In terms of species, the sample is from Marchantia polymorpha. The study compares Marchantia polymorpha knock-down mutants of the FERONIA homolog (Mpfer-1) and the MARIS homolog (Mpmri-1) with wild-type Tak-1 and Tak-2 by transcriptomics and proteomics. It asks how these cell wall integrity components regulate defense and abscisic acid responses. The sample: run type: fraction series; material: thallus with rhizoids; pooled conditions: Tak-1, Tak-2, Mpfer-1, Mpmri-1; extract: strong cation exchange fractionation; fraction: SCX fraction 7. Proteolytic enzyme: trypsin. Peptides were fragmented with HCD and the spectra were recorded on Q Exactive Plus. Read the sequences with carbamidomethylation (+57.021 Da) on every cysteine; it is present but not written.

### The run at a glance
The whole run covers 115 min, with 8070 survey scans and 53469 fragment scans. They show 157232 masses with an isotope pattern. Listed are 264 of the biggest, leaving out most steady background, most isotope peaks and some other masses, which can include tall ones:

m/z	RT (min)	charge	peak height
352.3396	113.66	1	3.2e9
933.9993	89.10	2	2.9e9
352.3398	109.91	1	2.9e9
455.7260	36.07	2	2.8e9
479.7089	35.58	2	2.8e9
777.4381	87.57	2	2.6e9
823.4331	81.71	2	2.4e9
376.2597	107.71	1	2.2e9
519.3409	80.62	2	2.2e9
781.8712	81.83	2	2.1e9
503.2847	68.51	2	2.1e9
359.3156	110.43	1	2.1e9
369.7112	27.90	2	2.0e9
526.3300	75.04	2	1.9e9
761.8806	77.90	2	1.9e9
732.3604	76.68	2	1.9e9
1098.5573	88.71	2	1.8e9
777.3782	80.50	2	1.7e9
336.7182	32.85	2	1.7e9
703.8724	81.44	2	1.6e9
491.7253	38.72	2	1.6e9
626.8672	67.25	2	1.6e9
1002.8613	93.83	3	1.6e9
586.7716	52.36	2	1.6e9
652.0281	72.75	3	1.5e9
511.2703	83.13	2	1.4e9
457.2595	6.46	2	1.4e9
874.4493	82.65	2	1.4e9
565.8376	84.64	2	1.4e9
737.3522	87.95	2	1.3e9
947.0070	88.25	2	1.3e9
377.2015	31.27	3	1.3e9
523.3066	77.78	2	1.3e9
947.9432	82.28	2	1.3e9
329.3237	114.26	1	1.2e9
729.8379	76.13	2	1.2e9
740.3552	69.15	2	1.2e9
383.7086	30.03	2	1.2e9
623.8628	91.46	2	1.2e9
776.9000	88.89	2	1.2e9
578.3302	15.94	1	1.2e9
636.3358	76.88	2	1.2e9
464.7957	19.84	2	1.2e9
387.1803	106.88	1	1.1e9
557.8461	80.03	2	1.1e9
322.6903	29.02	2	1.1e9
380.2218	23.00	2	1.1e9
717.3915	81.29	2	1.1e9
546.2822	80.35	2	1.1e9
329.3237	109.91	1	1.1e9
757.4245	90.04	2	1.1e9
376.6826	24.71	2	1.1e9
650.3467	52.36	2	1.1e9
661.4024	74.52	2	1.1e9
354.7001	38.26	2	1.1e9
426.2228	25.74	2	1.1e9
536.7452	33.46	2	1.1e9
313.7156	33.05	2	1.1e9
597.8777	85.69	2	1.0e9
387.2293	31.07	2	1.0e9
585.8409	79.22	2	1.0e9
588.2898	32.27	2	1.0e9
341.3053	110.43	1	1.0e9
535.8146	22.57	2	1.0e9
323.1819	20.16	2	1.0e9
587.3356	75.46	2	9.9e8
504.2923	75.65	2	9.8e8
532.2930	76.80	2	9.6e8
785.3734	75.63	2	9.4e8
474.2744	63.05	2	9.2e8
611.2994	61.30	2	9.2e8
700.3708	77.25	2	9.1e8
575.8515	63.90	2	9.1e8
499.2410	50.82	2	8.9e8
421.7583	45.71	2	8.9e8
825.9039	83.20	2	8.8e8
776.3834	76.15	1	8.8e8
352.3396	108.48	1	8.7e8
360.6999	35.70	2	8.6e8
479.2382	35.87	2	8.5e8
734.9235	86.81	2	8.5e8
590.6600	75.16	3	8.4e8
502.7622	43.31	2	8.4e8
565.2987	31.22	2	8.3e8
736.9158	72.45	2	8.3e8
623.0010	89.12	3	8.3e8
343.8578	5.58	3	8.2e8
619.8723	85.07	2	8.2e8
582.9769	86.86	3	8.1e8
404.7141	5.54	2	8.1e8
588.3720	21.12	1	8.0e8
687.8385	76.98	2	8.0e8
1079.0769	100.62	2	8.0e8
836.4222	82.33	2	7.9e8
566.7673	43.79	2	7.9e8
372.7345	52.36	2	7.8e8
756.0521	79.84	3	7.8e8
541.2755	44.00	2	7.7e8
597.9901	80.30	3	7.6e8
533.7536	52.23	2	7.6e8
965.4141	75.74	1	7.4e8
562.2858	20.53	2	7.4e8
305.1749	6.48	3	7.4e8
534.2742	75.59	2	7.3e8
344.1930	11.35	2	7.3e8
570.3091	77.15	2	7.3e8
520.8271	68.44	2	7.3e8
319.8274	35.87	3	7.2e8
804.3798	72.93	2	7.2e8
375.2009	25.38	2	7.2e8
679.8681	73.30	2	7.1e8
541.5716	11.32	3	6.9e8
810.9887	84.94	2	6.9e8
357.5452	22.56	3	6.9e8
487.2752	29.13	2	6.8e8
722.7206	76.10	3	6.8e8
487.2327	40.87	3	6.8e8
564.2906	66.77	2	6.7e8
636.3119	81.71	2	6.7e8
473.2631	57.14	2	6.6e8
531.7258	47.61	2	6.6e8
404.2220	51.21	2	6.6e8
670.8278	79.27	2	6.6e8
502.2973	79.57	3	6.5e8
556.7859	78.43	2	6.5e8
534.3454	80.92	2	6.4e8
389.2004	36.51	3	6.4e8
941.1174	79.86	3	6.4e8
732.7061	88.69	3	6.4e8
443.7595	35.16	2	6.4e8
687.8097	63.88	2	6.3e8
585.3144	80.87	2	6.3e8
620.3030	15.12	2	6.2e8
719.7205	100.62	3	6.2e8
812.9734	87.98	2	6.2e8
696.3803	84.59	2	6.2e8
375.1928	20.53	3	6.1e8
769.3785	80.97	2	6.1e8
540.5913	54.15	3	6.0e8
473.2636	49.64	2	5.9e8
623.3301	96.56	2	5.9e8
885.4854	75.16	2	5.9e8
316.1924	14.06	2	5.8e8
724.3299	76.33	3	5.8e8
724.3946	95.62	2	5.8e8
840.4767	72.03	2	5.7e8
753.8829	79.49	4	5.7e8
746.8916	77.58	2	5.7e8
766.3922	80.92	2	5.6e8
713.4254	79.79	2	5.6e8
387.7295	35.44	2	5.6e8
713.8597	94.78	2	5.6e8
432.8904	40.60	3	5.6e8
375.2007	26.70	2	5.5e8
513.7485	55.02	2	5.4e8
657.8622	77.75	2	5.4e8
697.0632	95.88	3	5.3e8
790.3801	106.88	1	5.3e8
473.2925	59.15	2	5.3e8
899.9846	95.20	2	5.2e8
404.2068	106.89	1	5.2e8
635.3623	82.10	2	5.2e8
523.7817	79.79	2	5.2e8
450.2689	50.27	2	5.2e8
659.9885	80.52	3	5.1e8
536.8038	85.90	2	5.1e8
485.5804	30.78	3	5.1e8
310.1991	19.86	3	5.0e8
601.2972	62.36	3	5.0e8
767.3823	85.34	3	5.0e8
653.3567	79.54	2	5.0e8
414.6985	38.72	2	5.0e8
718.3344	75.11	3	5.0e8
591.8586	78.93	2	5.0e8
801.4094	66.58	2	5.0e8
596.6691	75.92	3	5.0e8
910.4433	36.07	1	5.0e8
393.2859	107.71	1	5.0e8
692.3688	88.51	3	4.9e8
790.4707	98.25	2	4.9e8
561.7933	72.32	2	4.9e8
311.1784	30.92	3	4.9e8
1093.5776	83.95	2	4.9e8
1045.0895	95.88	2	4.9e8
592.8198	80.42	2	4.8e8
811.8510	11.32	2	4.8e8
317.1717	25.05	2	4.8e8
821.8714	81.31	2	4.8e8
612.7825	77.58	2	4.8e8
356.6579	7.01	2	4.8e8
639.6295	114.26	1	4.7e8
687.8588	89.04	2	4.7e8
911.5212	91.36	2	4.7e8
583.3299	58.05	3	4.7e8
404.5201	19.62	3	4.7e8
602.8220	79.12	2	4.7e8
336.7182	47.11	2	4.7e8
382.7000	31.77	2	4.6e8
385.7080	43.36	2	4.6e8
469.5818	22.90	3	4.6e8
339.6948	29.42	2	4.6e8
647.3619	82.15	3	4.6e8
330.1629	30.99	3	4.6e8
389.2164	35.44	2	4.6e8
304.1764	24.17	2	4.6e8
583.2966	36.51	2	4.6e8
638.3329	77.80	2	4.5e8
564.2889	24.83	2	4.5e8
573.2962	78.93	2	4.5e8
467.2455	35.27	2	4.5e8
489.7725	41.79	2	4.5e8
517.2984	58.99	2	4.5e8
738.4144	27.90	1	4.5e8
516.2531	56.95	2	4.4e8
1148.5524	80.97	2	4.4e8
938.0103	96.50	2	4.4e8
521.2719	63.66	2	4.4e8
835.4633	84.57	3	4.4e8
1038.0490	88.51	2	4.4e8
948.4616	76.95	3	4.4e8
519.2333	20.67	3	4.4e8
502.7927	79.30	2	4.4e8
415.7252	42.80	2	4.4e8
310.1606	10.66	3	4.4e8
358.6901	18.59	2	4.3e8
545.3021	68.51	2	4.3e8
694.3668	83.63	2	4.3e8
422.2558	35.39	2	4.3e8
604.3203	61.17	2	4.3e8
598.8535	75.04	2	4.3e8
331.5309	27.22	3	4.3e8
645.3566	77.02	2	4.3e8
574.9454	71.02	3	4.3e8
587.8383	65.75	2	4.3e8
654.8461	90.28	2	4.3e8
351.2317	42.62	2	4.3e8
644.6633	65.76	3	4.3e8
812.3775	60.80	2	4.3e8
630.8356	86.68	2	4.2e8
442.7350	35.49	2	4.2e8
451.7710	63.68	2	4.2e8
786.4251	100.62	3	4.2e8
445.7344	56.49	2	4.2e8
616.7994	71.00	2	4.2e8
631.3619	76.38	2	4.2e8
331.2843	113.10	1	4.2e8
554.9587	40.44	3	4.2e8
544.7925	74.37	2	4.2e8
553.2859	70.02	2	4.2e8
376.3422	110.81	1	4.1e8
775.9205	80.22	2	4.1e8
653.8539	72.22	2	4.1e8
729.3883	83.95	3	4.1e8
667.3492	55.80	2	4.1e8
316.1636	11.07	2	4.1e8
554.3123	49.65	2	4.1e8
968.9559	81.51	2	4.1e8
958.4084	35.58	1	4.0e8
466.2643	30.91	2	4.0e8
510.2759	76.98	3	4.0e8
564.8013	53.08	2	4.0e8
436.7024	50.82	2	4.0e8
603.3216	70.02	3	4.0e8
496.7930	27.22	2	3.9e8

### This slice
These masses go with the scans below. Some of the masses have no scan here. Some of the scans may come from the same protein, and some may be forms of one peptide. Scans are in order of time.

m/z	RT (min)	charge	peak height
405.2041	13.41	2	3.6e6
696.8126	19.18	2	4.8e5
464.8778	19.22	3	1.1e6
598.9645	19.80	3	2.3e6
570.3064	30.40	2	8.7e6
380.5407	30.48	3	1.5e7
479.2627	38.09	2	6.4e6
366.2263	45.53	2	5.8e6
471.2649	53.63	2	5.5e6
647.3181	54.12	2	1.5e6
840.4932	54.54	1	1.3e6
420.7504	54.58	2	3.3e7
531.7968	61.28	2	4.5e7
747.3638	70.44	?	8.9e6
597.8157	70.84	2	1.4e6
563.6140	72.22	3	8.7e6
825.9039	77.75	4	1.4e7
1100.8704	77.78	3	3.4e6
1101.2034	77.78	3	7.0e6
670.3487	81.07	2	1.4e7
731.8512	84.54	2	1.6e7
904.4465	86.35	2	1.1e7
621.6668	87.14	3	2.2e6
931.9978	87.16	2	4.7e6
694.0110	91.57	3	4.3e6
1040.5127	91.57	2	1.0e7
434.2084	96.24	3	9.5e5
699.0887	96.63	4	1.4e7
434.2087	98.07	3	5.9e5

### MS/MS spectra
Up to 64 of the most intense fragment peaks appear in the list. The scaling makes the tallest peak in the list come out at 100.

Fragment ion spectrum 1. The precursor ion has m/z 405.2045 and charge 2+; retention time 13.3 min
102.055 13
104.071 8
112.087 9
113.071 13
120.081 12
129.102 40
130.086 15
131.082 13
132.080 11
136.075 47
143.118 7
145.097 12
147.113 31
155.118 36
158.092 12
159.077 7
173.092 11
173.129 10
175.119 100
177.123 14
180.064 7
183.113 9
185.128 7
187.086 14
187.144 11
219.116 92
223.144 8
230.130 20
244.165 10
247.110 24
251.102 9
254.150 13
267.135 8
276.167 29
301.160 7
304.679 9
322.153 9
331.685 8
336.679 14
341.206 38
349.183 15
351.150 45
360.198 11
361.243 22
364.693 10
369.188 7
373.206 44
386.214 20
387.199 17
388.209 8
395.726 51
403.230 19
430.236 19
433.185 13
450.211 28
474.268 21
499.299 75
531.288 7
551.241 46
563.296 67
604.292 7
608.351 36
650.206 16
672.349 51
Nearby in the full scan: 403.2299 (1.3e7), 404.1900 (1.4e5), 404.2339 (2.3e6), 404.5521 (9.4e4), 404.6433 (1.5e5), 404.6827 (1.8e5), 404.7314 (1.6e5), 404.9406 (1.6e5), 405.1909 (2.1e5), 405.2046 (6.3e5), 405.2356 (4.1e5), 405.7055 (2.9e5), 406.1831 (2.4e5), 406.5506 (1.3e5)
Fragment assignments: no ion series assigned
Call: unidentified

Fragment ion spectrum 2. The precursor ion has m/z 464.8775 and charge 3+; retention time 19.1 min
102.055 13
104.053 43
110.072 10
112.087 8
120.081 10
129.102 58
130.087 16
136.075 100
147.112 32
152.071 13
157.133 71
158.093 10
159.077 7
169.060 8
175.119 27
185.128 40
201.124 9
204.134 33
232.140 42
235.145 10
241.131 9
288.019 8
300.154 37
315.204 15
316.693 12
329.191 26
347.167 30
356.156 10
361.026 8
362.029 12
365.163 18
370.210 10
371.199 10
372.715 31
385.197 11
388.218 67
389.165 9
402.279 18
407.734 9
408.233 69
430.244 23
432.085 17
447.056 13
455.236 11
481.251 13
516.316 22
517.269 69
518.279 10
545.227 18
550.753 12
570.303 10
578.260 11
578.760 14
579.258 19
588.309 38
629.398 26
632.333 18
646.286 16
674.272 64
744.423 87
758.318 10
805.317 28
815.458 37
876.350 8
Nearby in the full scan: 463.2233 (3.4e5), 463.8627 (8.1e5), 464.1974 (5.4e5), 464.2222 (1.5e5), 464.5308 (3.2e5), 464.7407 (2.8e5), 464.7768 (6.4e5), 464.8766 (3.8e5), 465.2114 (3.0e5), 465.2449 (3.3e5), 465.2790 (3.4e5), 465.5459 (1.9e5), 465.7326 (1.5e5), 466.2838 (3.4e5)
Fragment assignments: 517.269 = y_5+; 674.272 = b_6+; 104.053 = immonium M; 588.309 = y_6+; 805.317 = b_7+; 175.119 = y_1+; 329.191 = y_3+; 430.244 = y_4+; 545.227 = b_5+; 646.286 = y_12++; 102.055 = immonium E; 570.303 = y_6-H2O+; 158.093 = y_1-NH3+; 356.156 = b_3-NH3+; 876.350 = b_8+; 112.087 = immonium R-NH3
Call: TDRGDEMASTGPR, probability 99%
Source protein: Uncharacterized protein (Mp_3g24290, A0AAF6B4A2)

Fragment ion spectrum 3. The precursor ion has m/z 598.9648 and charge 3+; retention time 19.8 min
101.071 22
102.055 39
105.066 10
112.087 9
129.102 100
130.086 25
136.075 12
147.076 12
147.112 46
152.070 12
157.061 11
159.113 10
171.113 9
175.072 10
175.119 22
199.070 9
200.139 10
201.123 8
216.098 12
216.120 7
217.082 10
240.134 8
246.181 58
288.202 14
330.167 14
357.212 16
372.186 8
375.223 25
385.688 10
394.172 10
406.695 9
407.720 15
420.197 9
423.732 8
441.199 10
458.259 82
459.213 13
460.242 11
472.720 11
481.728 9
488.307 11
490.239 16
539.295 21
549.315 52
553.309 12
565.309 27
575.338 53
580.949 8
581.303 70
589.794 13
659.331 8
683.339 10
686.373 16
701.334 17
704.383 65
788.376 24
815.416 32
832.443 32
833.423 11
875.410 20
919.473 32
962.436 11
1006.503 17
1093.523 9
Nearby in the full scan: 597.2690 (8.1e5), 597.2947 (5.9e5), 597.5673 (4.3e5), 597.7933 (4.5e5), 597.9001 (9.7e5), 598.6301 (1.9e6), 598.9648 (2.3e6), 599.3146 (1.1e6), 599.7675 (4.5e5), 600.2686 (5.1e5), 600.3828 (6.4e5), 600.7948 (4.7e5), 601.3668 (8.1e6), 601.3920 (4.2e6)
Fragment assignments: 129.102 = y_1-H2O+; 704.383 = y_6+; 246.181 = y_2+; 575.338 = y_5+; 147.112 = y_1+; 102.055 = immonium E; 815.416 = y_7-NH3+; 832.443 = y_7+; 919.473 = y_8+; 130.086 = y_1-NH3+; 375.223 = y_3+; 788.376 = b_7+; 101.071 = immonium Q; 875.410 = b_8+; 1006.503 = y_9+; 357.212 = y_3-H2O+; 686.373 = y_6-H2O+; 407.720 = y_7-H2O++; 330.167 = internal ESL; 216.098 = internal SQ; 147.076 = internal SS-CO; 157.061 = internal SS-H2O; 488.307 = y_4+; 962.436 = b_9+; 460.242 = y_8++; 472.720 = b_9-H2O++; 200.139 = b_2+; 683.339 = b_6-H2O+; 217.082 = internal ES; 175.072 = internal SS; 385.688 = b_7-H2O++; 199.070 = internal ES-H2O; 481.728 = b_9++; 201.123 = internal SL
Call: KAKDEESSSQESLEVK with an M+1 precursor, probability 99%
Source protein: Nuclear cap-binding protein subunit 1 (AXG93_620s1100, A0A176VS48)

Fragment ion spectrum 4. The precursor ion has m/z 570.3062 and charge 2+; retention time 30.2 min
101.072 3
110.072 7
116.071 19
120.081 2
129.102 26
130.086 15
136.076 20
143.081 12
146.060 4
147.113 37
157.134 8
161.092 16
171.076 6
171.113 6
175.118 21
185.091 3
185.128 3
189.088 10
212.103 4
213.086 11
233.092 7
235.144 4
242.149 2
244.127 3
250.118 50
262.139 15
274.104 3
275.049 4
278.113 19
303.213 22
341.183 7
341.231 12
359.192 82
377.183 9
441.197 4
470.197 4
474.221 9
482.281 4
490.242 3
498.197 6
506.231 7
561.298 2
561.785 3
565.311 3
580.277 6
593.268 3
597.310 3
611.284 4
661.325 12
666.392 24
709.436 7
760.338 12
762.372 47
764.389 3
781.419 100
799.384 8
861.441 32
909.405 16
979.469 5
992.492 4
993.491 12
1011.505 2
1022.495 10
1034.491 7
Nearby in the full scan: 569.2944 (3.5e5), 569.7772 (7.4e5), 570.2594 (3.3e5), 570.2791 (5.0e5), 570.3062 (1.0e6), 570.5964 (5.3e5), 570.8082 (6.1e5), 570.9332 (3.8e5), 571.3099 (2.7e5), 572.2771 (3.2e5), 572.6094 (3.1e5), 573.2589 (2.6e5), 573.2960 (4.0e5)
Fragment assignments: 781.419 = b_7+; 359.192 = y_3+; 147.113 = y_1+; 861.441 = b_8-NH3+; 129.102 = y_1-H2O+; 666.392 = b_6+; 262.139 = y_2+; 130.086 = y_1-NH3+; 993.491 = b_9+; 341.231 = b_3+; 213.086 = internal DP; 474.221 = y_4+; 157.134 = a_2+; 799.384 = y_7+; 341.183 = y_3-H2O+; 441.197 = internal PLDD; 244.127 = y_2-H2O+; 764.389 = b_7-NH3+; 185.091 = internal DP-CO; 185.128 = b_2+; 561.298 = prec-H2O++
Call: ALRPLDDPDK, probability 99%
Source protein: Uroporphyrinogen decarboxylase (MARPO_0015s0009, A0A2R6XGE6)

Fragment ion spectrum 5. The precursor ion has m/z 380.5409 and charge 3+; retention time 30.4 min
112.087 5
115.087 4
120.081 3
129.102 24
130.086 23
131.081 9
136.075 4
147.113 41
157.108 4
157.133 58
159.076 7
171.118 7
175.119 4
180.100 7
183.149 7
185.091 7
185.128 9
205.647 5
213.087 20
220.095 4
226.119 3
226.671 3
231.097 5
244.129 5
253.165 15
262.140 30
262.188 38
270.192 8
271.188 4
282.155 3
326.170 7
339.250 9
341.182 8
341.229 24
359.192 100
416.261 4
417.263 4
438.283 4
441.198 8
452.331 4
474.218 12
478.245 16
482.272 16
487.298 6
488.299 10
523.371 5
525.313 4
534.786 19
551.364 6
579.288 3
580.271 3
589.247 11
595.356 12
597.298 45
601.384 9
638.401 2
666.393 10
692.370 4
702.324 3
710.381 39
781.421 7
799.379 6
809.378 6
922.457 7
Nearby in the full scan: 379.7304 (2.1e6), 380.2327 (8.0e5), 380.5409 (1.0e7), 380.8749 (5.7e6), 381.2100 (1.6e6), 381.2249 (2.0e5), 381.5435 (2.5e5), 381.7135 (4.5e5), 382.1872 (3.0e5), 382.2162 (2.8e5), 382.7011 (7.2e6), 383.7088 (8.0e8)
The same neutral mass as scan 4, at another charge and at about the same time. Shared peaks include scan 4's b_3+, b_6+, b_7+, y_1+, y_2+, y_3+, y_4+ and y_7+.
Fragment assignments: 359.192 = y_3+; 157.133 = a_2+; 147.113 = y_1+; 262.140 = y_2+; 341.229 = b_3+; 129.102 = y_1-H2O+; 130.086 = y_1-NH3+; 213.087 = internal DP; 534.786 = y_9++; 482.272 = internal RPLD; 478.245 = y_8++; 474.218 = y_4+; 589.247 = y_5+; 666.393 = b_6+; 185.128 = b_2+; 441.198 = internal PLDD; 341.182 = y_3-H2O+; 270.192 = internal LR; 185.091 = internal DP-CO; 171.118 = b_3++; 326.170 = internal PLD; 180.100 = y_3++; 781.421 = b_7+; 799.379 = y_7+; 551.364 = b_5+; 523.371 = a_5+; 112.087 = immonium R-NH3; 244.129 = y_2-H2O+; 438.283 = b_4+; 702.324 = y_6+; 638.401 = a_6+
Call: ALRPLDDPDK, probability 99%
Source protein: Uroporphyrinogen decarboxylase (MARPO_0015s0009, A0A2R6XGE6)

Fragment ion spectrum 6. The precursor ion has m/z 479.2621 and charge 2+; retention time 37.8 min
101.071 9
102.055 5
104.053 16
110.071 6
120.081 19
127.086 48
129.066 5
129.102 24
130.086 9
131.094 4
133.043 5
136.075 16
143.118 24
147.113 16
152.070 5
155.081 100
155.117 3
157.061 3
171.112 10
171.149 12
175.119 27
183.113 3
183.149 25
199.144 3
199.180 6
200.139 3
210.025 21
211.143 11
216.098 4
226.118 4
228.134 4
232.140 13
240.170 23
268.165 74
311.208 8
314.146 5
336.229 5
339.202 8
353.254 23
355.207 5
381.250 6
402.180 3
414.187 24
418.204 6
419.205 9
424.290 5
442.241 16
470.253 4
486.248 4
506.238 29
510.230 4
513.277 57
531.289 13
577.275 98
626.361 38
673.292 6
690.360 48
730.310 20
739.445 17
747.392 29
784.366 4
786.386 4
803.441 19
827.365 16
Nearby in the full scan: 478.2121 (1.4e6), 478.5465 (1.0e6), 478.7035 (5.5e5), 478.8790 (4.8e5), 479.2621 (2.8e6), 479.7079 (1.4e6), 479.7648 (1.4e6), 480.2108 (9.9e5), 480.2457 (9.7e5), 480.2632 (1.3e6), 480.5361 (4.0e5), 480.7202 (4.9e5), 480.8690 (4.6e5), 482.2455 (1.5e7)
Fragment assignments: 155.081 = b_2+; 577.275 = y_5+; 268.165 = b_3+; 513.277 = y_5-CH4SO+; 127.086 = a_2+; 690.360 = y_6+; 626.361 = y_6-CH4SO+; 506.238 = y_4+; 175.119 = y_1+; 183.149 = internal PL-CO; 353.254 = a_4+; 240.170 = a_3+; 803.441 = y_7+; 739.445 = y_7-CH4SO+; 442.241 = y_8-NH3++; 104.053 = immonium M; 211.143 = internal PL; 419.205 = y_3+; 381.250 = b_4+; 355.207 = y_3-CH4SO+; 470.253 = prec-H2O++; 402.180 = y_3-NH3+
Call: GPLIASPM[Oxidation]R, probability 99%
Source protein: Uroporphyrinogen decarboxylase (MARPO_0015s0009, A0A2R6XGE6)
Probably mixed in: MPGYYDGR, 2+, precursor 479.71. Ions: 232.140 = y_2+; 510.230 = y_4+; 673.292 = y_5+; 730.310 = y_6+; 827.365 = y_7+

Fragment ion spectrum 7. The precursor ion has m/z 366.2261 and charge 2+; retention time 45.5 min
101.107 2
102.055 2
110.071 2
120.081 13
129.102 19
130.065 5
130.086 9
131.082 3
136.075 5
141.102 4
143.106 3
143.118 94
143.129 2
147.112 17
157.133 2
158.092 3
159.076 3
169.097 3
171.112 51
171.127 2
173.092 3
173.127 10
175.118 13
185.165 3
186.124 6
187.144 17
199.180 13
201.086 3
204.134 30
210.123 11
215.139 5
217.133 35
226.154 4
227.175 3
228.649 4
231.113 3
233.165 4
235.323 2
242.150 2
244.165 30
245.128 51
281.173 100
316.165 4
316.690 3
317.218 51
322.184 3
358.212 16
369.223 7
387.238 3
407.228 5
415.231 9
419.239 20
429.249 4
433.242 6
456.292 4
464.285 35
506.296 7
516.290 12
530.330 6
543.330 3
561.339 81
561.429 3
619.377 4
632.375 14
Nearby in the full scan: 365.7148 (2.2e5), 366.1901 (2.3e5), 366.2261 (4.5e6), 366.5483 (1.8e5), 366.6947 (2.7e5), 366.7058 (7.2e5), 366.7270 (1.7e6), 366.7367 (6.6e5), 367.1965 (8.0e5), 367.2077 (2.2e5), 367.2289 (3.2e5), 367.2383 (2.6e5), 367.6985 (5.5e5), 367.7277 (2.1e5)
Fragment assignments: 281.173 = y_5++; 143.118 = a_2+; 561.339 = y_5+; 317.218 = y_3+; 245.128 = internal PF; 171.112 = b_2+; 217.133 = internal PF-CO; 464.285 = y_4+; 204.134 = y_2+; 129.102 = y_1-H2O+; 147.112 = y_1+; 358.212 = internal PFL; 632.375 = y_6+; 120.081 = immonium F; 130.086 = y_1-NH3+; 415.231 = b_4+; 186.124 = y_2-H2O+; 141.102 = internal AP-CO; 316.165 = internal APF; 429.249 = internal APFL; 387.238 = a_4+; 316.690 = y_6++; 169.097 = internal AP; 101.107 = immonium K
Call: VAPFLGK, probability 99%
Source protein: Nicalin (AXG93_1748s1170, A0A176VKH5)

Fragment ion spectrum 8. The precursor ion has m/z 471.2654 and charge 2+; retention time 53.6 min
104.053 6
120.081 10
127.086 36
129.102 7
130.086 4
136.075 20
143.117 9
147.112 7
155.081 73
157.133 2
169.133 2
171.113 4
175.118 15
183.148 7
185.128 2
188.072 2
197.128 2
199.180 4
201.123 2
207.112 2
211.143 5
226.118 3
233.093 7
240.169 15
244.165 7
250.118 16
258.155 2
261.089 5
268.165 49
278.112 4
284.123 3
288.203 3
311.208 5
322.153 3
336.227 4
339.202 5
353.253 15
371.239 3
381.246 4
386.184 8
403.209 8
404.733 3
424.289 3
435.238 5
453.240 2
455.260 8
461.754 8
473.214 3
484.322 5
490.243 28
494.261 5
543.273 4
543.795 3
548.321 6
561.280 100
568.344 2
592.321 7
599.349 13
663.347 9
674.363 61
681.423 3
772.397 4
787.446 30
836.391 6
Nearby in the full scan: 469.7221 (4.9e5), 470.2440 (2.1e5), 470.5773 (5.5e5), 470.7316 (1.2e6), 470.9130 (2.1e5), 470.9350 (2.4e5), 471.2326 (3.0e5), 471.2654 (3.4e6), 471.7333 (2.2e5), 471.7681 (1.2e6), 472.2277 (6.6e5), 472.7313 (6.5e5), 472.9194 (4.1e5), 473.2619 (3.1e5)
Compared with scan 6, the neutral mass is about 15.99 Da lighter. The peaks in common include scan 6's b_2+, b_3+, b_4+ and y_1+. Shifted by that mass: that scan's y_3+ to 403.209, y_4+ to 490.243, y_5+ to 561.280, y_6+ to 674.363, y_7+ to 787.446.
Fragment assignments: 561.280 = y_5+; 155.081 = b_2+; 674.363 = y_6+; 268.165 = b_3+; 127.086 = a_2+; 787.446 = y_7+; 490.243 = y_4+; 353.253 = a_4+; 175.118 = y_1+; 240.169 = a_3+; 403.209 = y_3+; 386.184 = y_3-NH3+; 183.148 = internal PL-CO; 104.053 = immonium M; 211.143 = internal PL; 381.246 = b_4+; 543.273 = y_5-H2O+; 473.214 = y_4-NH3+; 185.128 = internal IA; 157.133 = internal IA-CO
Call: GPLIASPMR, probability 99%
Source protein: Uroporphyrinogen decarboxylase (MARPO_0015s0009, A0A2R6XGE6)

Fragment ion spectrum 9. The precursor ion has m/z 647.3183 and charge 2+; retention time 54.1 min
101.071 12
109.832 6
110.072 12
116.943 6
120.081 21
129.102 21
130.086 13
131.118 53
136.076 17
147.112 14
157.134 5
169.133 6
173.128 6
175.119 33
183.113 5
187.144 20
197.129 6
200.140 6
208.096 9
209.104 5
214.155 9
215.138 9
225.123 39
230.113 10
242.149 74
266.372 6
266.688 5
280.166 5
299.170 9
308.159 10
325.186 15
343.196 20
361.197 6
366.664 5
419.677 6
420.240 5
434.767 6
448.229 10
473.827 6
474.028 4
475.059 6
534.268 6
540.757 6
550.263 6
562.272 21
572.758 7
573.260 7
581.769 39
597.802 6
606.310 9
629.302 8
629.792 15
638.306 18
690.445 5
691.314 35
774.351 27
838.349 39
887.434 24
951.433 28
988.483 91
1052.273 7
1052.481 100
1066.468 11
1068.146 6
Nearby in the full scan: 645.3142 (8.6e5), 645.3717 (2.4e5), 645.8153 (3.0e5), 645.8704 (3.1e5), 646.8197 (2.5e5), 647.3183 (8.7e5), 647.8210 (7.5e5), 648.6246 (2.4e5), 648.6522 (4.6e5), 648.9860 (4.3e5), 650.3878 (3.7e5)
Fragment assignments: 1052.481 = y_8+; 988.483 = y_8-CH4SO+; 242.149 = b_2+; 581.769 = y_9-H2O++; 225.123 = b_2-NH3+; 838.349 = y_6+; 691.314 = y_5+; 175.119 = y_1+; 951.433 = y_7+; 774.351 = y_6-CH4SO+; 887.434 = y_7-CH4SO+; 562.272 = y_4+; 343.196 = b_3+; 187.144 = internal TL-CO; 638.306 = prec-H2O++; 325.186 = b_3-H2O+; 101.071 = immonium Q; 230.113 = internal QT; 448.229 = y_3+; 215.138 = internal TL; 214.155 = a_2+; 361.197 = y_2+; 197.129 = internal TL-H2O; 419.677 = y_6++
Call: IQTLM[Oxidation]ENSWR, probability 99%
Source protein: Nuclear cap-binding protein subunit 1 (AXG93_620s1100, A0A176VS48)

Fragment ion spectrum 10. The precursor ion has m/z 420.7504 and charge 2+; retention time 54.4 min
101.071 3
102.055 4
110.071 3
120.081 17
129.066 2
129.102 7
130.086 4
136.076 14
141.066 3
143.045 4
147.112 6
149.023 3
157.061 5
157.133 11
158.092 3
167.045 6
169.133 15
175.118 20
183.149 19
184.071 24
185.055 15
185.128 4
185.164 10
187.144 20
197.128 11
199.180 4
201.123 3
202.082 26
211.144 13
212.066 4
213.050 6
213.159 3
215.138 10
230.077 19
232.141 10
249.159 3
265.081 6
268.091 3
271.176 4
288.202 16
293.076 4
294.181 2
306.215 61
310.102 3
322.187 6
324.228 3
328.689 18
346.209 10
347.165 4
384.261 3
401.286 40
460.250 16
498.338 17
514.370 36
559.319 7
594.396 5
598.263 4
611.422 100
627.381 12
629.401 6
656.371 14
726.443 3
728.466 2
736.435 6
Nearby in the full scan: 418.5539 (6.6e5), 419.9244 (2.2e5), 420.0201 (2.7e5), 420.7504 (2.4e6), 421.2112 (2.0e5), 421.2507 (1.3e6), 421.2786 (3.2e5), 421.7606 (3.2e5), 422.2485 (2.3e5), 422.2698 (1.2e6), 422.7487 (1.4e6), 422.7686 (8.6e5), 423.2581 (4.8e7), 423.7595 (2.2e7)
Fragment assignments: 611.422 = y_5+; 306.215 = y_5++; 401.286 = y_3+; 514.370 = y_4+; 202.082 = a_2+; 175.118 = y_1+; 183.149 = internal PL-CO; 230.077 = b_2+; 288.202 = y_2+; 211.144 = internal PL; 213.050 = b_2-NH3+; 594.396 = y_5-NH3+; 271.176 = y_2-NH3+; 212.066 = b_2-H2O+; 310.102 = b_3-NH3+; 158.092 = y_1-NH3+; 384.261 = y_3-NH3+; 324.228 = internal PLL; 726.443 = y_6+
Call: NDPLLLR, probability 99%
Source protein: Uroporphyrinogen decarboxylase (MARPO_0015s0009, A0A2R6XGE6)

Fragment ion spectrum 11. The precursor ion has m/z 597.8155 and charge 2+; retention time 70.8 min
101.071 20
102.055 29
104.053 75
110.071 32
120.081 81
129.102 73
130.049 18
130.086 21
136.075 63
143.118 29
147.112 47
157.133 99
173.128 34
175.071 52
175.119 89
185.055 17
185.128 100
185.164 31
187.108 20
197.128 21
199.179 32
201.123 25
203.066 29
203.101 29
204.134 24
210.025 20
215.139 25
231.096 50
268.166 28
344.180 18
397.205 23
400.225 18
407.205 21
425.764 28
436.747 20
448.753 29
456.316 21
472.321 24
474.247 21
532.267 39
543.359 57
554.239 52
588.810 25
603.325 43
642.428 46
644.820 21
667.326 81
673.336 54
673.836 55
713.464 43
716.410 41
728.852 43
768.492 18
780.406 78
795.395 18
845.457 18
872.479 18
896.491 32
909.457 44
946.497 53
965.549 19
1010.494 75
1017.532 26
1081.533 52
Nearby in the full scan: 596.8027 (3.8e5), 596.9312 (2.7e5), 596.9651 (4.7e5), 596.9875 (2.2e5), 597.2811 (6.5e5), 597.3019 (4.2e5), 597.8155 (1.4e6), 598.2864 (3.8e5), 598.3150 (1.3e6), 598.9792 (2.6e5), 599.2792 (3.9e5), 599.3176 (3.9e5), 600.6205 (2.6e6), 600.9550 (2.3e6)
Fragment assignments: 185.128 = b_2+; 157.133 = a_2+; 175.119 = y_1+; 667.326 = y_5+; 780.406 = y_6+; 104.053 = immonium M; 1010.494 = y_8+; 946.497 = y_8-CH4SO+; 554.239 = y_4+; 1081.533 = y_9+; 909.457 = y_7+; 603.325 = y_5-CH4SO+; 716.410 = y_6-CH4SO+; 532.267 = y_9-H2O++; 102.055 = immonium E; 268.166 = b_3-H2O+; 1017.532 = y_9-CH4SO+; 588.810 = prec-H2O++; 397.205 = b_4-H2O+; 407.205 = y_3+; 344.180 = internal TEL
Call: IATELIM[Oxidation]MTR, probability 90% / IATELIMM[Oxidation]TR, probability 10%
Source protein: Nuclear cap-binding protein subunit 1 (AXG93_620s1100, A0A176VS48)

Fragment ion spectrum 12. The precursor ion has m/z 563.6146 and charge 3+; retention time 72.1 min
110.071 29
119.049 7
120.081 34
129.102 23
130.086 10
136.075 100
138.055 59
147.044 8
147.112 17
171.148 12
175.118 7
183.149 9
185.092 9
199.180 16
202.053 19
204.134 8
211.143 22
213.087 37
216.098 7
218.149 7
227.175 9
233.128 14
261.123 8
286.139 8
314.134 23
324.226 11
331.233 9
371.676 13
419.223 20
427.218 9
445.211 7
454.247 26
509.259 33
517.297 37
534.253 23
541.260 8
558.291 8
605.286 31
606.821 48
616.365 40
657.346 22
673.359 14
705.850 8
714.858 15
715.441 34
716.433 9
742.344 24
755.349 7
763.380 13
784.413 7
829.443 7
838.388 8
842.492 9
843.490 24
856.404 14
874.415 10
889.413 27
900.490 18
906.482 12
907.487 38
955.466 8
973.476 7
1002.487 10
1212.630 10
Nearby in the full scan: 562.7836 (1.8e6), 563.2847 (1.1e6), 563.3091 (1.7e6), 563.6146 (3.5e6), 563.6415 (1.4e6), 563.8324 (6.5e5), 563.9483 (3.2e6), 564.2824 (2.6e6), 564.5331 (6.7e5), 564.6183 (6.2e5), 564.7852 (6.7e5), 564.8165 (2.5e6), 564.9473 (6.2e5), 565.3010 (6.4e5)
Fragment assignments: 136.075 = immonium Y; 606.821 = y_12++; 213.087 = internal PD; 120.081 = immonium F; 509.259 = y_15+++; 605.286 = y_7+; 110.071 = immonium H; 889.413 = y_9+; 742.344 = y_8+; 314.134 = internal PDT; 129.102 = y_1-H2O+; 534.253 = y_6+; 657.346 = y_13++; 211.143 = internal PL; 419.223 = y_5+; 147.112 = y_1+; 199.180 = internal LI-CO; 714.858 = y_14++; 233.128 = a_2+; 763.380 = y_15++; 371.676 = y_8++; 324.226 = internal PLI; 1212.630 = y_12+; 130.086 = y_1-NH3+; 1002.487 = y_10+; 227.175 = internal LI; 185.092 = internal PD-CO; 427.218 = internal DTPL; 183.149 = internal PL-CO; 705.850 = y_14-H2O++; 261.123 = b_2+; 558.291 = y_11++; 204.134 = y_2+; 445.211 = y_9++; 216.098 = internal GGT
Call: YPDTPLIFHAN[Deamidated]GGTGK, probability 99%
Source protein: Uroporphyrinogen decarboxylase (MARPO_0015s0009, A0A2R6XGE6)

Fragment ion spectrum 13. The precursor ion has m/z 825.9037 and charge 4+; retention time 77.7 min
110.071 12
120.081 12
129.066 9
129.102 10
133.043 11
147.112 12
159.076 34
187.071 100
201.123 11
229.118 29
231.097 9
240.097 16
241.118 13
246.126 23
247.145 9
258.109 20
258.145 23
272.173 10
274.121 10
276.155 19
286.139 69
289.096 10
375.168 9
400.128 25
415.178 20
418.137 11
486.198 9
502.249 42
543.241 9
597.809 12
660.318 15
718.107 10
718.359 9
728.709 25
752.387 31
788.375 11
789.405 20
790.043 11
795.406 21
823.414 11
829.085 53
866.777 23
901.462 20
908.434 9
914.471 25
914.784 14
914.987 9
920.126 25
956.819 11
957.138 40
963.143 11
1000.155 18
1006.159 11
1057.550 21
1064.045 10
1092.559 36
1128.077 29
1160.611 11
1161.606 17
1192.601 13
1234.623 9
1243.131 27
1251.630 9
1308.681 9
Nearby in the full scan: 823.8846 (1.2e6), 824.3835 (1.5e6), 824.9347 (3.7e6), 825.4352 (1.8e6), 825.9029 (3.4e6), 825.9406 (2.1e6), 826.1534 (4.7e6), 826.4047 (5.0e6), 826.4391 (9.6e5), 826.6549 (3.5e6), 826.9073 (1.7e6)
Fragment assignments: 187.071 = b_2+; 286.139 = b_3+; 829.085 = y_24+++; 502.249 = y_4+; 1092.559 = y_21++; 159.076 = a_2+; 752.387 = y_22+++; 229.118 = internal VE; 1128.077 = y_22++; 1243.131 = y_24++; 400.128 = internal EQC-H2O; 728.709 = y_21+++; 920.126 = y_26+++; 258.145 = a_3+; 246.126 = internal CL-CO; 866.777 = y_25+++; 1057.550 = y_10+; 795.406 = y_23+++; 258.109 = internal EQ; 415.178 = b_4+; 901.462 = y_8+; 276.155 = y_2+; 240.097 = internal EQ-H2O; 660.318 = y_6+; 1192.601 = y_23++; 147.112 = y_1+; 110.071 = immonium H; 597.809 = y_11++; 788.375 = y_7+; 133.043 = immonium C(cam); 201.123 = internal VE-CO; 418.137 = internal EQC; 1064.045 = y_20++; 129.102 = y_1-H2O+; 289.096 = internal QC; 274.121 = internal CL; 543.241 = b_5+; 1251.630 = y_12+; 375.168 = internal CLT; 231.097 = internal TE; 129.066 = internal AG
Call: DAVEQCLTEAGGNQHILNVGHGVIQGTPEEK, probability 99%
Source protein: Uroporphyrinogen decarboxylase (MARPO_0015s0009, A0A2R6XGE6)

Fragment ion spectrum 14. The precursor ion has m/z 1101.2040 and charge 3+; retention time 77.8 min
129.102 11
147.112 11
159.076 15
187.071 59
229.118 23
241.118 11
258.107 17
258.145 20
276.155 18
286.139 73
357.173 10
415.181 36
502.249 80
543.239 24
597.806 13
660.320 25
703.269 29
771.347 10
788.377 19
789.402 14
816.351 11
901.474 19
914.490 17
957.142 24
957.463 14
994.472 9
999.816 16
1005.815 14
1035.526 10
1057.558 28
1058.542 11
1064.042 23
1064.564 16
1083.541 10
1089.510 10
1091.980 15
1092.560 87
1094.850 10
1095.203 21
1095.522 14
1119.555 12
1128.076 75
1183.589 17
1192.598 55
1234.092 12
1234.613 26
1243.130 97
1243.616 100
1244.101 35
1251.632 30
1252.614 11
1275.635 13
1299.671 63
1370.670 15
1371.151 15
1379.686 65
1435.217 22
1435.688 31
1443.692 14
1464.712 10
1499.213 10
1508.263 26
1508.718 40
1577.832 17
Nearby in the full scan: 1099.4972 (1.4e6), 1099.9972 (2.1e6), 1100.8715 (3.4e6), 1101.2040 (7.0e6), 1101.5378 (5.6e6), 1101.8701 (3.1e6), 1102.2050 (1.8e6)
Fragment assignments: 1243.130 = y_24++; 1092.560 = y_21++; 502.249 = y_4+; 1128.076 = y_22++; 286.139 = b_3+; 1379.686 = y_26++; 1299.671 = y_25++; 187.071 = b_2+; 1192.598 = y_23++; 415.181 = b_4+; 1251.632 = y_12+; 703.269 = b_6+; 1057.558 = y_10+; 1234.613 = y_12-NH3+; 660.320 = y_6+; 543.239 = b_5+; 229.118 = internal VE; 1064.042 = y_20++; 1095.203 = prec-NH3+++; 258.145 = a_3+; 788.377 = y_7+; 276.155 = y_2+; 914.490 = y_17++; 1183.589 = y_23-H2O++; 1577.832 = y_15+; 258.107 = internal EQ; 159.076 = a_2+; 1370.670 = y_26-H2O++; 1371.151 = y_26-NH3++; 1005.815 = y_28+++; 1443.692 = y_27++; 597.806 = y_11++; 1119.555 = y_22-NH3++; 816.351 = b_7+; 129.102 = y_1-H2O+; 147.112 = y_1+; 357.173 = internal VEQ; 1083.541 = y_21-H2O++; 1035.526 = y_19++; 771.347 = y_7-NH3+; 1094.850 = prec-H2O+++; 1499.213 = y_28-H2O++
Call: DAVEQCLTEAGGNQHILNVGHGVIQGTPEEK with an M+1 precursor, probability 99%
Source protein: Uroporphyrinogen decarboxylase (MARPO_0015s0009, A0A2R6XGE6)

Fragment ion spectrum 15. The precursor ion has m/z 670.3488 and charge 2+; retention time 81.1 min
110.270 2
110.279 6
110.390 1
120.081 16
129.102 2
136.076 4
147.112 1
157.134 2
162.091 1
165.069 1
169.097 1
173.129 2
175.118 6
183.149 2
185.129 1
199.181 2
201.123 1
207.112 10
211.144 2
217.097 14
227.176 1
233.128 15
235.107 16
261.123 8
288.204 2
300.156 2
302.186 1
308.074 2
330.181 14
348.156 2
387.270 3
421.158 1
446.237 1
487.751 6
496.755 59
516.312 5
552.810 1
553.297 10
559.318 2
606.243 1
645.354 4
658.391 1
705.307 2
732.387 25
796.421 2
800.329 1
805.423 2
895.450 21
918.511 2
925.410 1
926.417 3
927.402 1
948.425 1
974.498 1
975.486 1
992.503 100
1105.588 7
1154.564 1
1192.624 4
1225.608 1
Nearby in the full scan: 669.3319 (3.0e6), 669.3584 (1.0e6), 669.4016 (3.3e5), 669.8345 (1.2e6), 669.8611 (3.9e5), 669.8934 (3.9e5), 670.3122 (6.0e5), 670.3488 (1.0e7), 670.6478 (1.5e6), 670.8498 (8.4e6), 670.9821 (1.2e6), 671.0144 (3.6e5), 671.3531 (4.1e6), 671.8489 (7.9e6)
Fragment assignments: 992.503 = y_8+; 496.755 = y_8++; 732.387 = y_6+; 895.450 = y_7+; 235.107 = b_2+; 120.081 = immonium F; 233.128 = internal PY-CO; 217.097 = b_2-H2O+; 330.181 = b_3-H2O+; 553.297 = y_9++; 207.112 = a_2+; 261.123 = internal PY; 1105.588 = y_9+; 487.751 = y_8-H2O++; 175.118 = y_1+; 516.312 = y_4+; 1192.624 = y_10+; 645.354 = y_5+; 136.076 = immonium Y; 387.270 = y_3+; 183.149 = internal LP-CO; 288.204 = y_2+; 211.144 = internal LP; 173.129 = internal SL-CO; 705.307 = internal PYSEEV; 348.156 = internal PYS; 974.498 = y_8-H2O+; 201.123 = internal SL; 606.243 = internal PYSEE
Call: FSLPYSEEVIR, probability 99%
Source protein: Uroporphyrinogen decarboxylase (MARPO_0015s0009, A0A2R6XGE6)

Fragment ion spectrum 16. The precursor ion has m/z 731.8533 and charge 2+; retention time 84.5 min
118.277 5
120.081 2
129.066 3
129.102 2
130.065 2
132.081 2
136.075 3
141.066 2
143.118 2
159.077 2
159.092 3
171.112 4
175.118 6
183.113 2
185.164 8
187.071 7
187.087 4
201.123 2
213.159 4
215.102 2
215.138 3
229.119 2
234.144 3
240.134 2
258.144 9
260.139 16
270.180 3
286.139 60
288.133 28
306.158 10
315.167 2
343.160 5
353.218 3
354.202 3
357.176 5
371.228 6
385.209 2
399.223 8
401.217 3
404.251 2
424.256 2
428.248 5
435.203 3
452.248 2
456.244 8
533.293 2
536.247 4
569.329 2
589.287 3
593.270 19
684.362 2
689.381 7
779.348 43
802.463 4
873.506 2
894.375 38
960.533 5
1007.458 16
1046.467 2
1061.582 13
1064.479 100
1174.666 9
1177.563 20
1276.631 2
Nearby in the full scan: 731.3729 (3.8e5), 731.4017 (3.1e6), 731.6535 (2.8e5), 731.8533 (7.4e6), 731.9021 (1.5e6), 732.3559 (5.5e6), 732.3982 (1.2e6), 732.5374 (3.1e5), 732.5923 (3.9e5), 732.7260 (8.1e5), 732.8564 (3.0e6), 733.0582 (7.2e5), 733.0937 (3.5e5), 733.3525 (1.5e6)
Fragment assignments: 1064.479 = y_9+; 286.139 = b_3+; 779.348 = y_6+; 894.375 = y_7+; 1177.563 = y_10+; 593.270 = y_5+; 1007.458 = y_8+; 306.158 = y_2+; 258.144 = a_3+; 399.223 = b_4+; 185.164 = internal VI-CO; 456.244 = b_5+; 187.071 = b_2+; 175.118 = y_1+; 371.228 = a_4+; 428.248 = a_5+; 171.112 = internal IG; 213.159 = internal VI; 536.247 = y_4+; 589.287 = y_10++; 159.092 = immonium W; 270.180 = internal VIG; 435.203 = y_3+; 1046.467 = y_9-H2O+; 385.209 = internal DVIG; 143.118 = internal IG-CO; 229.119 = internal LD; 159.077 = a_2+; 569.329 = b_6+; 201.123 = internal LD-CO; 215.102 = internal DV; 1276.631 = y_11+
Call: ADVIGLDWGTEMR, probability 99%
Source protein: Uroporphyrinogen decarboxylase (MARPO_0015s0009, A0A2R6XGE6)
Probably mixed in: TWITSALGVEAVSK, 2+, precursor 731.40. Ions: 234.144 = y_2+; 288.133 = b_2+; 401.217 = b_3+; 404.251 = y_4+; 533.293 = y_5+; 689.381 = y_7+; 802.463 = y_8+; 873.506 = y_9+; 960.533 = y_10+; 1061.582 = y_11+; 1174.666 = y_12+

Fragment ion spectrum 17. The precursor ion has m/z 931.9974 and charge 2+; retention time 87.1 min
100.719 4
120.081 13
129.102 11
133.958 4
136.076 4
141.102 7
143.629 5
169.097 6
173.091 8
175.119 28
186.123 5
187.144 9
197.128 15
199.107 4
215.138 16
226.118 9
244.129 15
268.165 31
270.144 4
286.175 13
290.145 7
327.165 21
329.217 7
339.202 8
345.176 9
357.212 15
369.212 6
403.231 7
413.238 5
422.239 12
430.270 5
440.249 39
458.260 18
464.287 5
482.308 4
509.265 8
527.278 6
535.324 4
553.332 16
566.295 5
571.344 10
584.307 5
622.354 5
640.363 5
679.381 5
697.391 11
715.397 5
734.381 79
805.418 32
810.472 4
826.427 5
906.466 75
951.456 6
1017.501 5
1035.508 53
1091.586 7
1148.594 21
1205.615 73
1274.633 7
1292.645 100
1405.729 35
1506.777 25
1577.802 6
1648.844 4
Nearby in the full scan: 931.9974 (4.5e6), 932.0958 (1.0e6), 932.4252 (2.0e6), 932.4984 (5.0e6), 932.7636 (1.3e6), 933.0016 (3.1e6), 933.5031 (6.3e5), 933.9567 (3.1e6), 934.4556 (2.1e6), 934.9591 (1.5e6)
Fragment assignments: 1292.645 = y_12+; 734.381 = y_6+; 906.466 = y_8+; 1205.615 = y_11+; 1035.508 = y_9+; 440.249 = b_5-H2O+; 1405.729 = y_13+; 805.418 = y_7+; 268.165 = b_3-H2O+; 175.119 = y_1+; 1506.777 = y_14+; 1148.594 = y_10+; 458.260 = b_5+; 215.138 = b_2+; 553.332 = b_6-H2O+; 244.129 = internal TAA; 357.212 = b_4+; 197.128 = b_2-H2O+; 120.081 = immonium F; 286.175 = b_3+; 697.391 = b_8-H2O+; 571.344 = b_6+; 345.176 = internal TAAT; 187.144 = a_2+; 226.118 = internal TAA-H2O; 173.091 = internal TA; 339.202 = b_4-H2O+; 290.145 = y_2+; 329.217 = a_4+; 403.231 = y_3+; 1274.633 = y_12-H2O+; 141.102 = internal AP-CO; 169.097 = internal AP; 1577.802 = y_15+; 640.363 = b_7-H2O+; 1017.501 = y_9-H2O+; 715.397 = b_8+; 810.472 = b_9-H2O+; 270.144 = internal TAP; 1648.844 = y_16+
Call: ITAATLSGLETAPSFLDR, probability 99%
Source protein: Nicalin (AXG93_1748s1170, A0A176VKH5)

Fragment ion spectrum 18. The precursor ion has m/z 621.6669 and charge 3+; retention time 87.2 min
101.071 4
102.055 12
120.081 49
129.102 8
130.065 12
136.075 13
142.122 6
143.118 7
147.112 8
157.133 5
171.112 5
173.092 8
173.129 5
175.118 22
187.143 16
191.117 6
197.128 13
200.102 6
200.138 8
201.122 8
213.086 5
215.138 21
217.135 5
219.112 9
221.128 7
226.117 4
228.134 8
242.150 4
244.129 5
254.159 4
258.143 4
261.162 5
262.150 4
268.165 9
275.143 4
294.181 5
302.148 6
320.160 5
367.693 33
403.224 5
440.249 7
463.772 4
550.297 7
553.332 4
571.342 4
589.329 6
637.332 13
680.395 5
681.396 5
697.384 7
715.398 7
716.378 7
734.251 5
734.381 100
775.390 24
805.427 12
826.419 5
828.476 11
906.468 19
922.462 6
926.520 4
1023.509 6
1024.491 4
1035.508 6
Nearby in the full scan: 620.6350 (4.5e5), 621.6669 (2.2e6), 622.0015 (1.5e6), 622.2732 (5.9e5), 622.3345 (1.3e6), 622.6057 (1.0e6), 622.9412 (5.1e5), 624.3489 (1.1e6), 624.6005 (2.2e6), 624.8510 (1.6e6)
Same neutral mass as scan 17, in a different charge state and at about the same time. The peaks in common include scan 17's b_6+, b_8+, y_1+, y_3+, y_6+, y_7+, y_8+ and y_9+.
Fragment assignments: 734.381 = y_6+; 120.081 = immonium F; 367.693 = y_6++; 175.118 = y_1+; 215.138 = b_2+; 906.468 = y_8+; 187.143 = a_2+; 637.332 = y_5+; 197.128 = b_2-H2O+; 102.055 = immonium E; 805.427 = y_7+; 828.476 = b_9+; 268.165 = b_3-H2O+; 173.092 = internal TA; 201.122 = internal LS; 550.297 = y_4+; 716.378 = y_6-H2O+; 697.384 = b_8-H2O+; 715.398 = b_8+; 143.118 = internal GL-CO; 440.249 = b_5-H2O+; 1035.508 = y_9+; 244.129 = internal TAA; 173.129 = internal LS-CO; 403.224 = y_3+; 171.112 = internal GL; 226.117 = internal TAA-H2O; 553.332 = b_6-H2O+; 571.342 = b_6+; 258.143 = internal LSG
Call: ITAATLSGLETAPSFLDR, probability 99%
Source protein: Nicalin (AXG93_1748s1170, A0A176VKH5)

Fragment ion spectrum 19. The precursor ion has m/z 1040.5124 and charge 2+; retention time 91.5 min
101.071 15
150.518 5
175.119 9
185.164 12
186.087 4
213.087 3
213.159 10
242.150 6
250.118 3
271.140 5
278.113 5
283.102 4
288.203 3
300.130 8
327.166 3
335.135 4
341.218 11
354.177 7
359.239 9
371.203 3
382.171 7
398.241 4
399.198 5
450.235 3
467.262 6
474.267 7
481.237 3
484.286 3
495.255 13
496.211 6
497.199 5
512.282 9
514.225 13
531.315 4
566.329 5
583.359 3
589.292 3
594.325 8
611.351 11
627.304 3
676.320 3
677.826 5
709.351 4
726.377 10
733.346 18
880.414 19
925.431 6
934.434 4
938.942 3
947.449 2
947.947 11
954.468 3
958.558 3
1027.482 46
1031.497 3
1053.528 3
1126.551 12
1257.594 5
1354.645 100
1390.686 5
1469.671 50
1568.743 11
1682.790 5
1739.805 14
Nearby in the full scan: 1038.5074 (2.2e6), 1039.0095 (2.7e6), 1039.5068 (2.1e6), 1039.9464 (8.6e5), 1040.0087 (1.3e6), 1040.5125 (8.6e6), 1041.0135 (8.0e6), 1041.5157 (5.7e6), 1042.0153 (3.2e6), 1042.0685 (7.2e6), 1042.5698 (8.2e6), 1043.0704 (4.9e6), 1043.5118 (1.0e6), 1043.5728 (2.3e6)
Fragment assignments: 1354.645 = y_12+; 1469.671 = y_13+; 1027.482 = y_9+; 880.414 = y_8+; 733.346 = y_7+; 101.071 = immonium Q; 1739.805 = y_16+; 495.255 = b_5-NH3+; 185.164 = a_2+; 1126.551 = y_10+; 611.351 = b_6+; 1568.743 = y_14+; 341.218 = b_3+; 213.159 = b_2+; 726.377 = b_7+; 512.282 = b_5+; 175.119 = y_1+; 359.239 = y_3+; 300.130 = internal QGN; 594.325 = b_6-NH3+; 474.267 = y_4+; 925.431 = y_17-H2O++; 242.150 = internal LQ; 1682.790 = y_15+; 677.826 = y_12++; 399.198 = internal QGNV; 1257.594 = y_11+; 271.140 = internal GNV; 186.087 = internal QG; 398.241 = b_4+; 709.351 = b_7-NH3+; 934.434 = y_17++; 1031.497 = prec-H2O++; 954.468 = b_9+; 589.292 = y_5+; 583.359 = a_6+; 1053.528 = b_10+; 484.286 = a_5+; 676.320 = y_6+; 213.087 = internal DP; 288.203 = y_2+
Call: VLQGNVDPMVFFGSDDAIR, probability 99%
Source protein: Uroporphyrinogen decarboxylase (MARPO_0015s0009, A0A2R6XGE6)

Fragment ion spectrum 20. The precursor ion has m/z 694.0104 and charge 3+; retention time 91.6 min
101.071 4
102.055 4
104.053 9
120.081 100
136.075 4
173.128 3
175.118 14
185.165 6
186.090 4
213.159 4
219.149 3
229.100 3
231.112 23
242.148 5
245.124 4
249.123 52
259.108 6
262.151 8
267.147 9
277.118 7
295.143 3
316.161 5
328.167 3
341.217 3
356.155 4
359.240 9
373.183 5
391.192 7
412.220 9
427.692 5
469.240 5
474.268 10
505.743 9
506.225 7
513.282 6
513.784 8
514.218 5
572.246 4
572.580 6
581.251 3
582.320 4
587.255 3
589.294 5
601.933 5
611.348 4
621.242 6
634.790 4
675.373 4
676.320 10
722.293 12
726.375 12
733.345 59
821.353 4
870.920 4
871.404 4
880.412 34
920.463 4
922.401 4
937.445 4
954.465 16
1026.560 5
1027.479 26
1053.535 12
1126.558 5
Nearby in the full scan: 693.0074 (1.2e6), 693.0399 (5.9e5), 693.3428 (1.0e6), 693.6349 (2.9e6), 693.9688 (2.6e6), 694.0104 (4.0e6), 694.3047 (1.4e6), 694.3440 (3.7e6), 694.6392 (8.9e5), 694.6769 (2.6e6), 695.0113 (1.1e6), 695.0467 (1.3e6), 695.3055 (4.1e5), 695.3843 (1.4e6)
The same neutral mass as scan 19, at another charge and at about the same time. Shared peaks include that scan's y_3+, y_4+, y_5+, y_6+, y_7+, y_8+, y_9+ and y_10+.
Fragment assignments: 120.081 = immonium F; 733.345 = y_7+; 880.412 = y_8+; 1027.479 = y_9+; 954.465 = b_9+; 175.118 = y_1+; 726.375 = b_7+; 1053.535 = b_10+; 676.320 = y_6+; 474.268 = y_4+; 359.240 = y_3+; 104.053 = immonium M; 267.147 = internal FF-CO; 185.165 = a_2+; 242.148 = internal LQ; 1126.558 = y_10+; 589.294 = y_5+; 213.159 = b_2+; 611.348 = b_6+; 101.071 = immonium Q; 937.445 = b_9-NH3+; 341.217 = b_3+; 295.143 = internal FF; 229.100 = internal PM; 328.167 = internal PMV
Call: VLQGNVDPMVFFGSDDAIR, probability 99%
Source protein: Uroporphyrinogen decarboxylase (MARPO_0015s0009, A0A2R6XGE6)

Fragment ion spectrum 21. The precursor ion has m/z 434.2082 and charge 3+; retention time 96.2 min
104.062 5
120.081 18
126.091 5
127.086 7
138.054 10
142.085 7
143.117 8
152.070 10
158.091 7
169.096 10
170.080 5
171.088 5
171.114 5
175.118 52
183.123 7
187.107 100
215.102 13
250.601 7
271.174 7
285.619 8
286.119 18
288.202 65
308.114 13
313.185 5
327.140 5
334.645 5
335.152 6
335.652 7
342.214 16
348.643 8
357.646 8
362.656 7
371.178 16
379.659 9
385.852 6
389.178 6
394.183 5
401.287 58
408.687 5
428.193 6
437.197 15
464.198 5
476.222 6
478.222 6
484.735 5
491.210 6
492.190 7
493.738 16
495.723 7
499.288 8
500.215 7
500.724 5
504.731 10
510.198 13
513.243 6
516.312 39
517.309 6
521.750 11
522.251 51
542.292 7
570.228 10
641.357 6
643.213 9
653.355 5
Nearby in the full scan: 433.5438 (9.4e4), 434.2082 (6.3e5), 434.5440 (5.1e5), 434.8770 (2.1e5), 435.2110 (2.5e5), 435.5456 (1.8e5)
Fragment assignments: 288.202 = y_2+; 401.287 = y_3+; 175.118 = y_1+; 516.312 = y_4+; 493.738 = y_8++; 499.288 = y_4-NH3+; 271.174 = y_2-NH3+; 158.091 = y_1-NH3+; 484.735 = y_8-H2O++; 394.183 = b_3-H2O+
Call: WQPEEDDLLR, probability 60%
Source protein: Uncharacterized protein (AXG93_673s1010, A0A176WKP6), if the peptide is right

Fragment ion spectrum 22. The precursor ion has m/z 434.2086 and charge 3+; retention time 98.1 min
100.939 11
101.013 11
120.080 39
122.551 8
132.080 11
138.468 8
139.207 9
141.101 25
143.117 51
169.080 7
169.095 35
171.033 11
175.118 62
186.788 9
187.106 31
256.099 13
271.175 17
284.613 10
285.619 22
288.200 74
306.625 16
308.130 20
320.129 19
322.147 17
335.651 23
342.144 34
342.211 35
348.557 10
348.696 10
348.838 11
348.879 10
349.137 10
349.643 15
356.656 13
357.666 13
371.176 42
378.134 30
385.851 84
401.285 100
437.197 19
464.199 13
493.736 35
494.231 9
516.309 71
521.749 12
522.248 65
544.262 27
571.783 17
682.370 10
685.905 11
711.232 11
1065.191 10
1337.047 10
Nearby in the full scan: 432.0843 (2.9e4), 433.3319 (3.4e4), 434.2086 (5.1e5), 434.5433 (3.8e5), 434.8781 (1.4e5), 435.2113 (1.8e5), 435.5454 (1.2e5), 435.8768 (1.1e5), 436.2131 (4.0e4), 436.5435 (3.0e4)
Fragment assignments: 401.285 = y_3+; 288.200 = y_2+; 516.309 = y_4+; 175.118 = y_1+; 493.736 = y_8++; 271.175 = y_2-NH3+
Call: WQPEEDDLLR, probability 75%
Source protein: Uncharacterized protein (AXG93_673s1010, A0A176WKP6), if the peptide is right

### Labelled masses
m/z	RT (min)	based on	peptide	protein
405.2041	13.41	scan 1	unknown	-
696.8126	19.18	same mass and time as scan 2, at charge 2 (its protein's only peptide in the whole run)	TDRGDEMASTGPR	Uncharacterized protein (A0AAF6B4A2) (rests on one peptide)
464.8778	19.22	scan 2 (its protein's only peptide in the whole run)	TDRGDEMASTGPR	Uncharacterized protein (A0AAF6B4A2) (rests on one peptide)
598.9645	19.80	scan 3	KAKDEESSSQESLEVK with an M+1 precursor	Nuclear cap-binding protein subunit 1 (A0A176VS48)
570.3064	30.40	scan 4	ALRPLDDPDK	Uroporphyrinogen decarboxylase (A0A2R6XGE6)
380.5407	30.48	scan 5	ALRPLDDPDK	Uroporphyrinogen decarboxylase (A0A2R6XGE6)
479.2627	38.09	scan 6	GPLIASPM[Oxidation]R	Uroporphyrinogen decarboxylase (A0A2R6XGE6)
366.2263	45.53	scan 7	VAPFLGK	Nicalin (A0A176VKH5)
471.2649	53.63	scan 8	GPLIASPMR	Uroporphyrinogen decarboxylase (A0A2R6XGE6)
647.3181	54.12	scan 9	IQTLM[Oxidation]ENSWR	Nuclear cap-binding protein subunit 1 (A0A176VS48)
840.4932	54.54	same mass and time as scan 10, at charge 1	NDPLLLR	Uroporphyrinogen decarboxylase (A0A2R6XGE6)
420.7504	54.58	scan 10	NDPLLLR	Uroporphyrinogen decarboxylase (A0A2R6XGE6)
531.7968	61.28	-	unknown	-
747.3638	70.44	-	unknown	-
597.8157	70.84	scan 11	IATELIM[Oxidation]MTR (site uncertain)	Nuclear cap-binding protein subunit 1 (A0A176VS48)
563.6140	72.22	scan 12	YPDTPLIFHAN[Deamidated]GGTGK	Uroporphyrinogen decarboxylase (A0A2R6XGE6)
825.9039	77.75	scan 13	DAVEQCLTEAGGNQHILNVGHGVIQGTPEEK	Uroporphyrinogen decarboxylase (A0A2R6XGE6)
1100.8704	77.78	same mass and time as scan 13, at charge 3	DAVEQCLTEAGGNQHILNVGHGVIQGTPEEK	Uroporphyrinogen decarboxylase (A0A2R6XGE6)
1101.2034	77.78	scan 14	DAVEQCLTEAGGNQHILNVGHGVIQGTPEEK with an M+1 precursor	Uroporphyrinogen decarboxylase (A0A2R6XGE6)
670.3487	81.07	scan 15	FSLPYSEEVIR	Uroporphyrinogen decarboxylase (A0A2R6XGE6)
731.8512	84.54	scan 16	ADVIGLDWGTEMR	Uroporphyrinogen decarboxylase (A0A2R6XGE6)
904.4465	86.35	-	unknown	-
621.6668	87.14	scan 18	ITAATLSGLETAPSFLDR	Nicalin (A0A176VKH5)
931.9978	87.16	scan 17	ITAATLSGLETAPSFLDR	Nicalin (A0A176VKH5)
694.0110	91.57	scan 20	VLQGNVDPMVFFGSDDAIR	Uroporphyrinogen decarboxylase (A0A2R6XGE6)
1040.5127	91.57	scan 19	VLQGNVDPMVFFGSDDAIR	Uroporphyrinogen decarboxylase (A0A2R6XGE6)
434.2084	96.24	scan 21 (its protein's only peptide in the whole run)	WQPEEDDLLR (uncertain)	Uncharacterized protein (A0A176WKP6), if the peptide is right (rests on one peptide)
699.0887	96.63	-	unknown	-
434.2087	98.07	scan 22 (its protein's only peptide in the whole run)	WQPEEDDLLR (uncertain)	Uncharacterized protein (A0A176WKP6), if the peptide is right (rests on one peptide)

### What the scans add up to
- Scans 3, 9 and 11: 3 peptides of Nuclear cap-binding protein subunit 1 (AXG93_620s1100, A0A176VS48). These scans cover residues 227-236, 504-513 and 709-724 of its 876 residues.
- Scans 4, 5, 6, 8, 10, 12, 13, 14, 15, 16, 19 and 20: 8 peptides of Uroporphyrinogen decarboxylase (MARPO_0015s0009, A0A2R6XGE6). These scans cover residues 10-16, 100-108, 115-124, 227-237, 243-258, 268-280 and 291-340 of its 370 residues.
- Scans 7, 17 and 18: 2 peptides of Nicalin (AXG93_1748s1170, A0A176VKH5). These scans cover residues 380-397 and 465-471 of its 565 residues.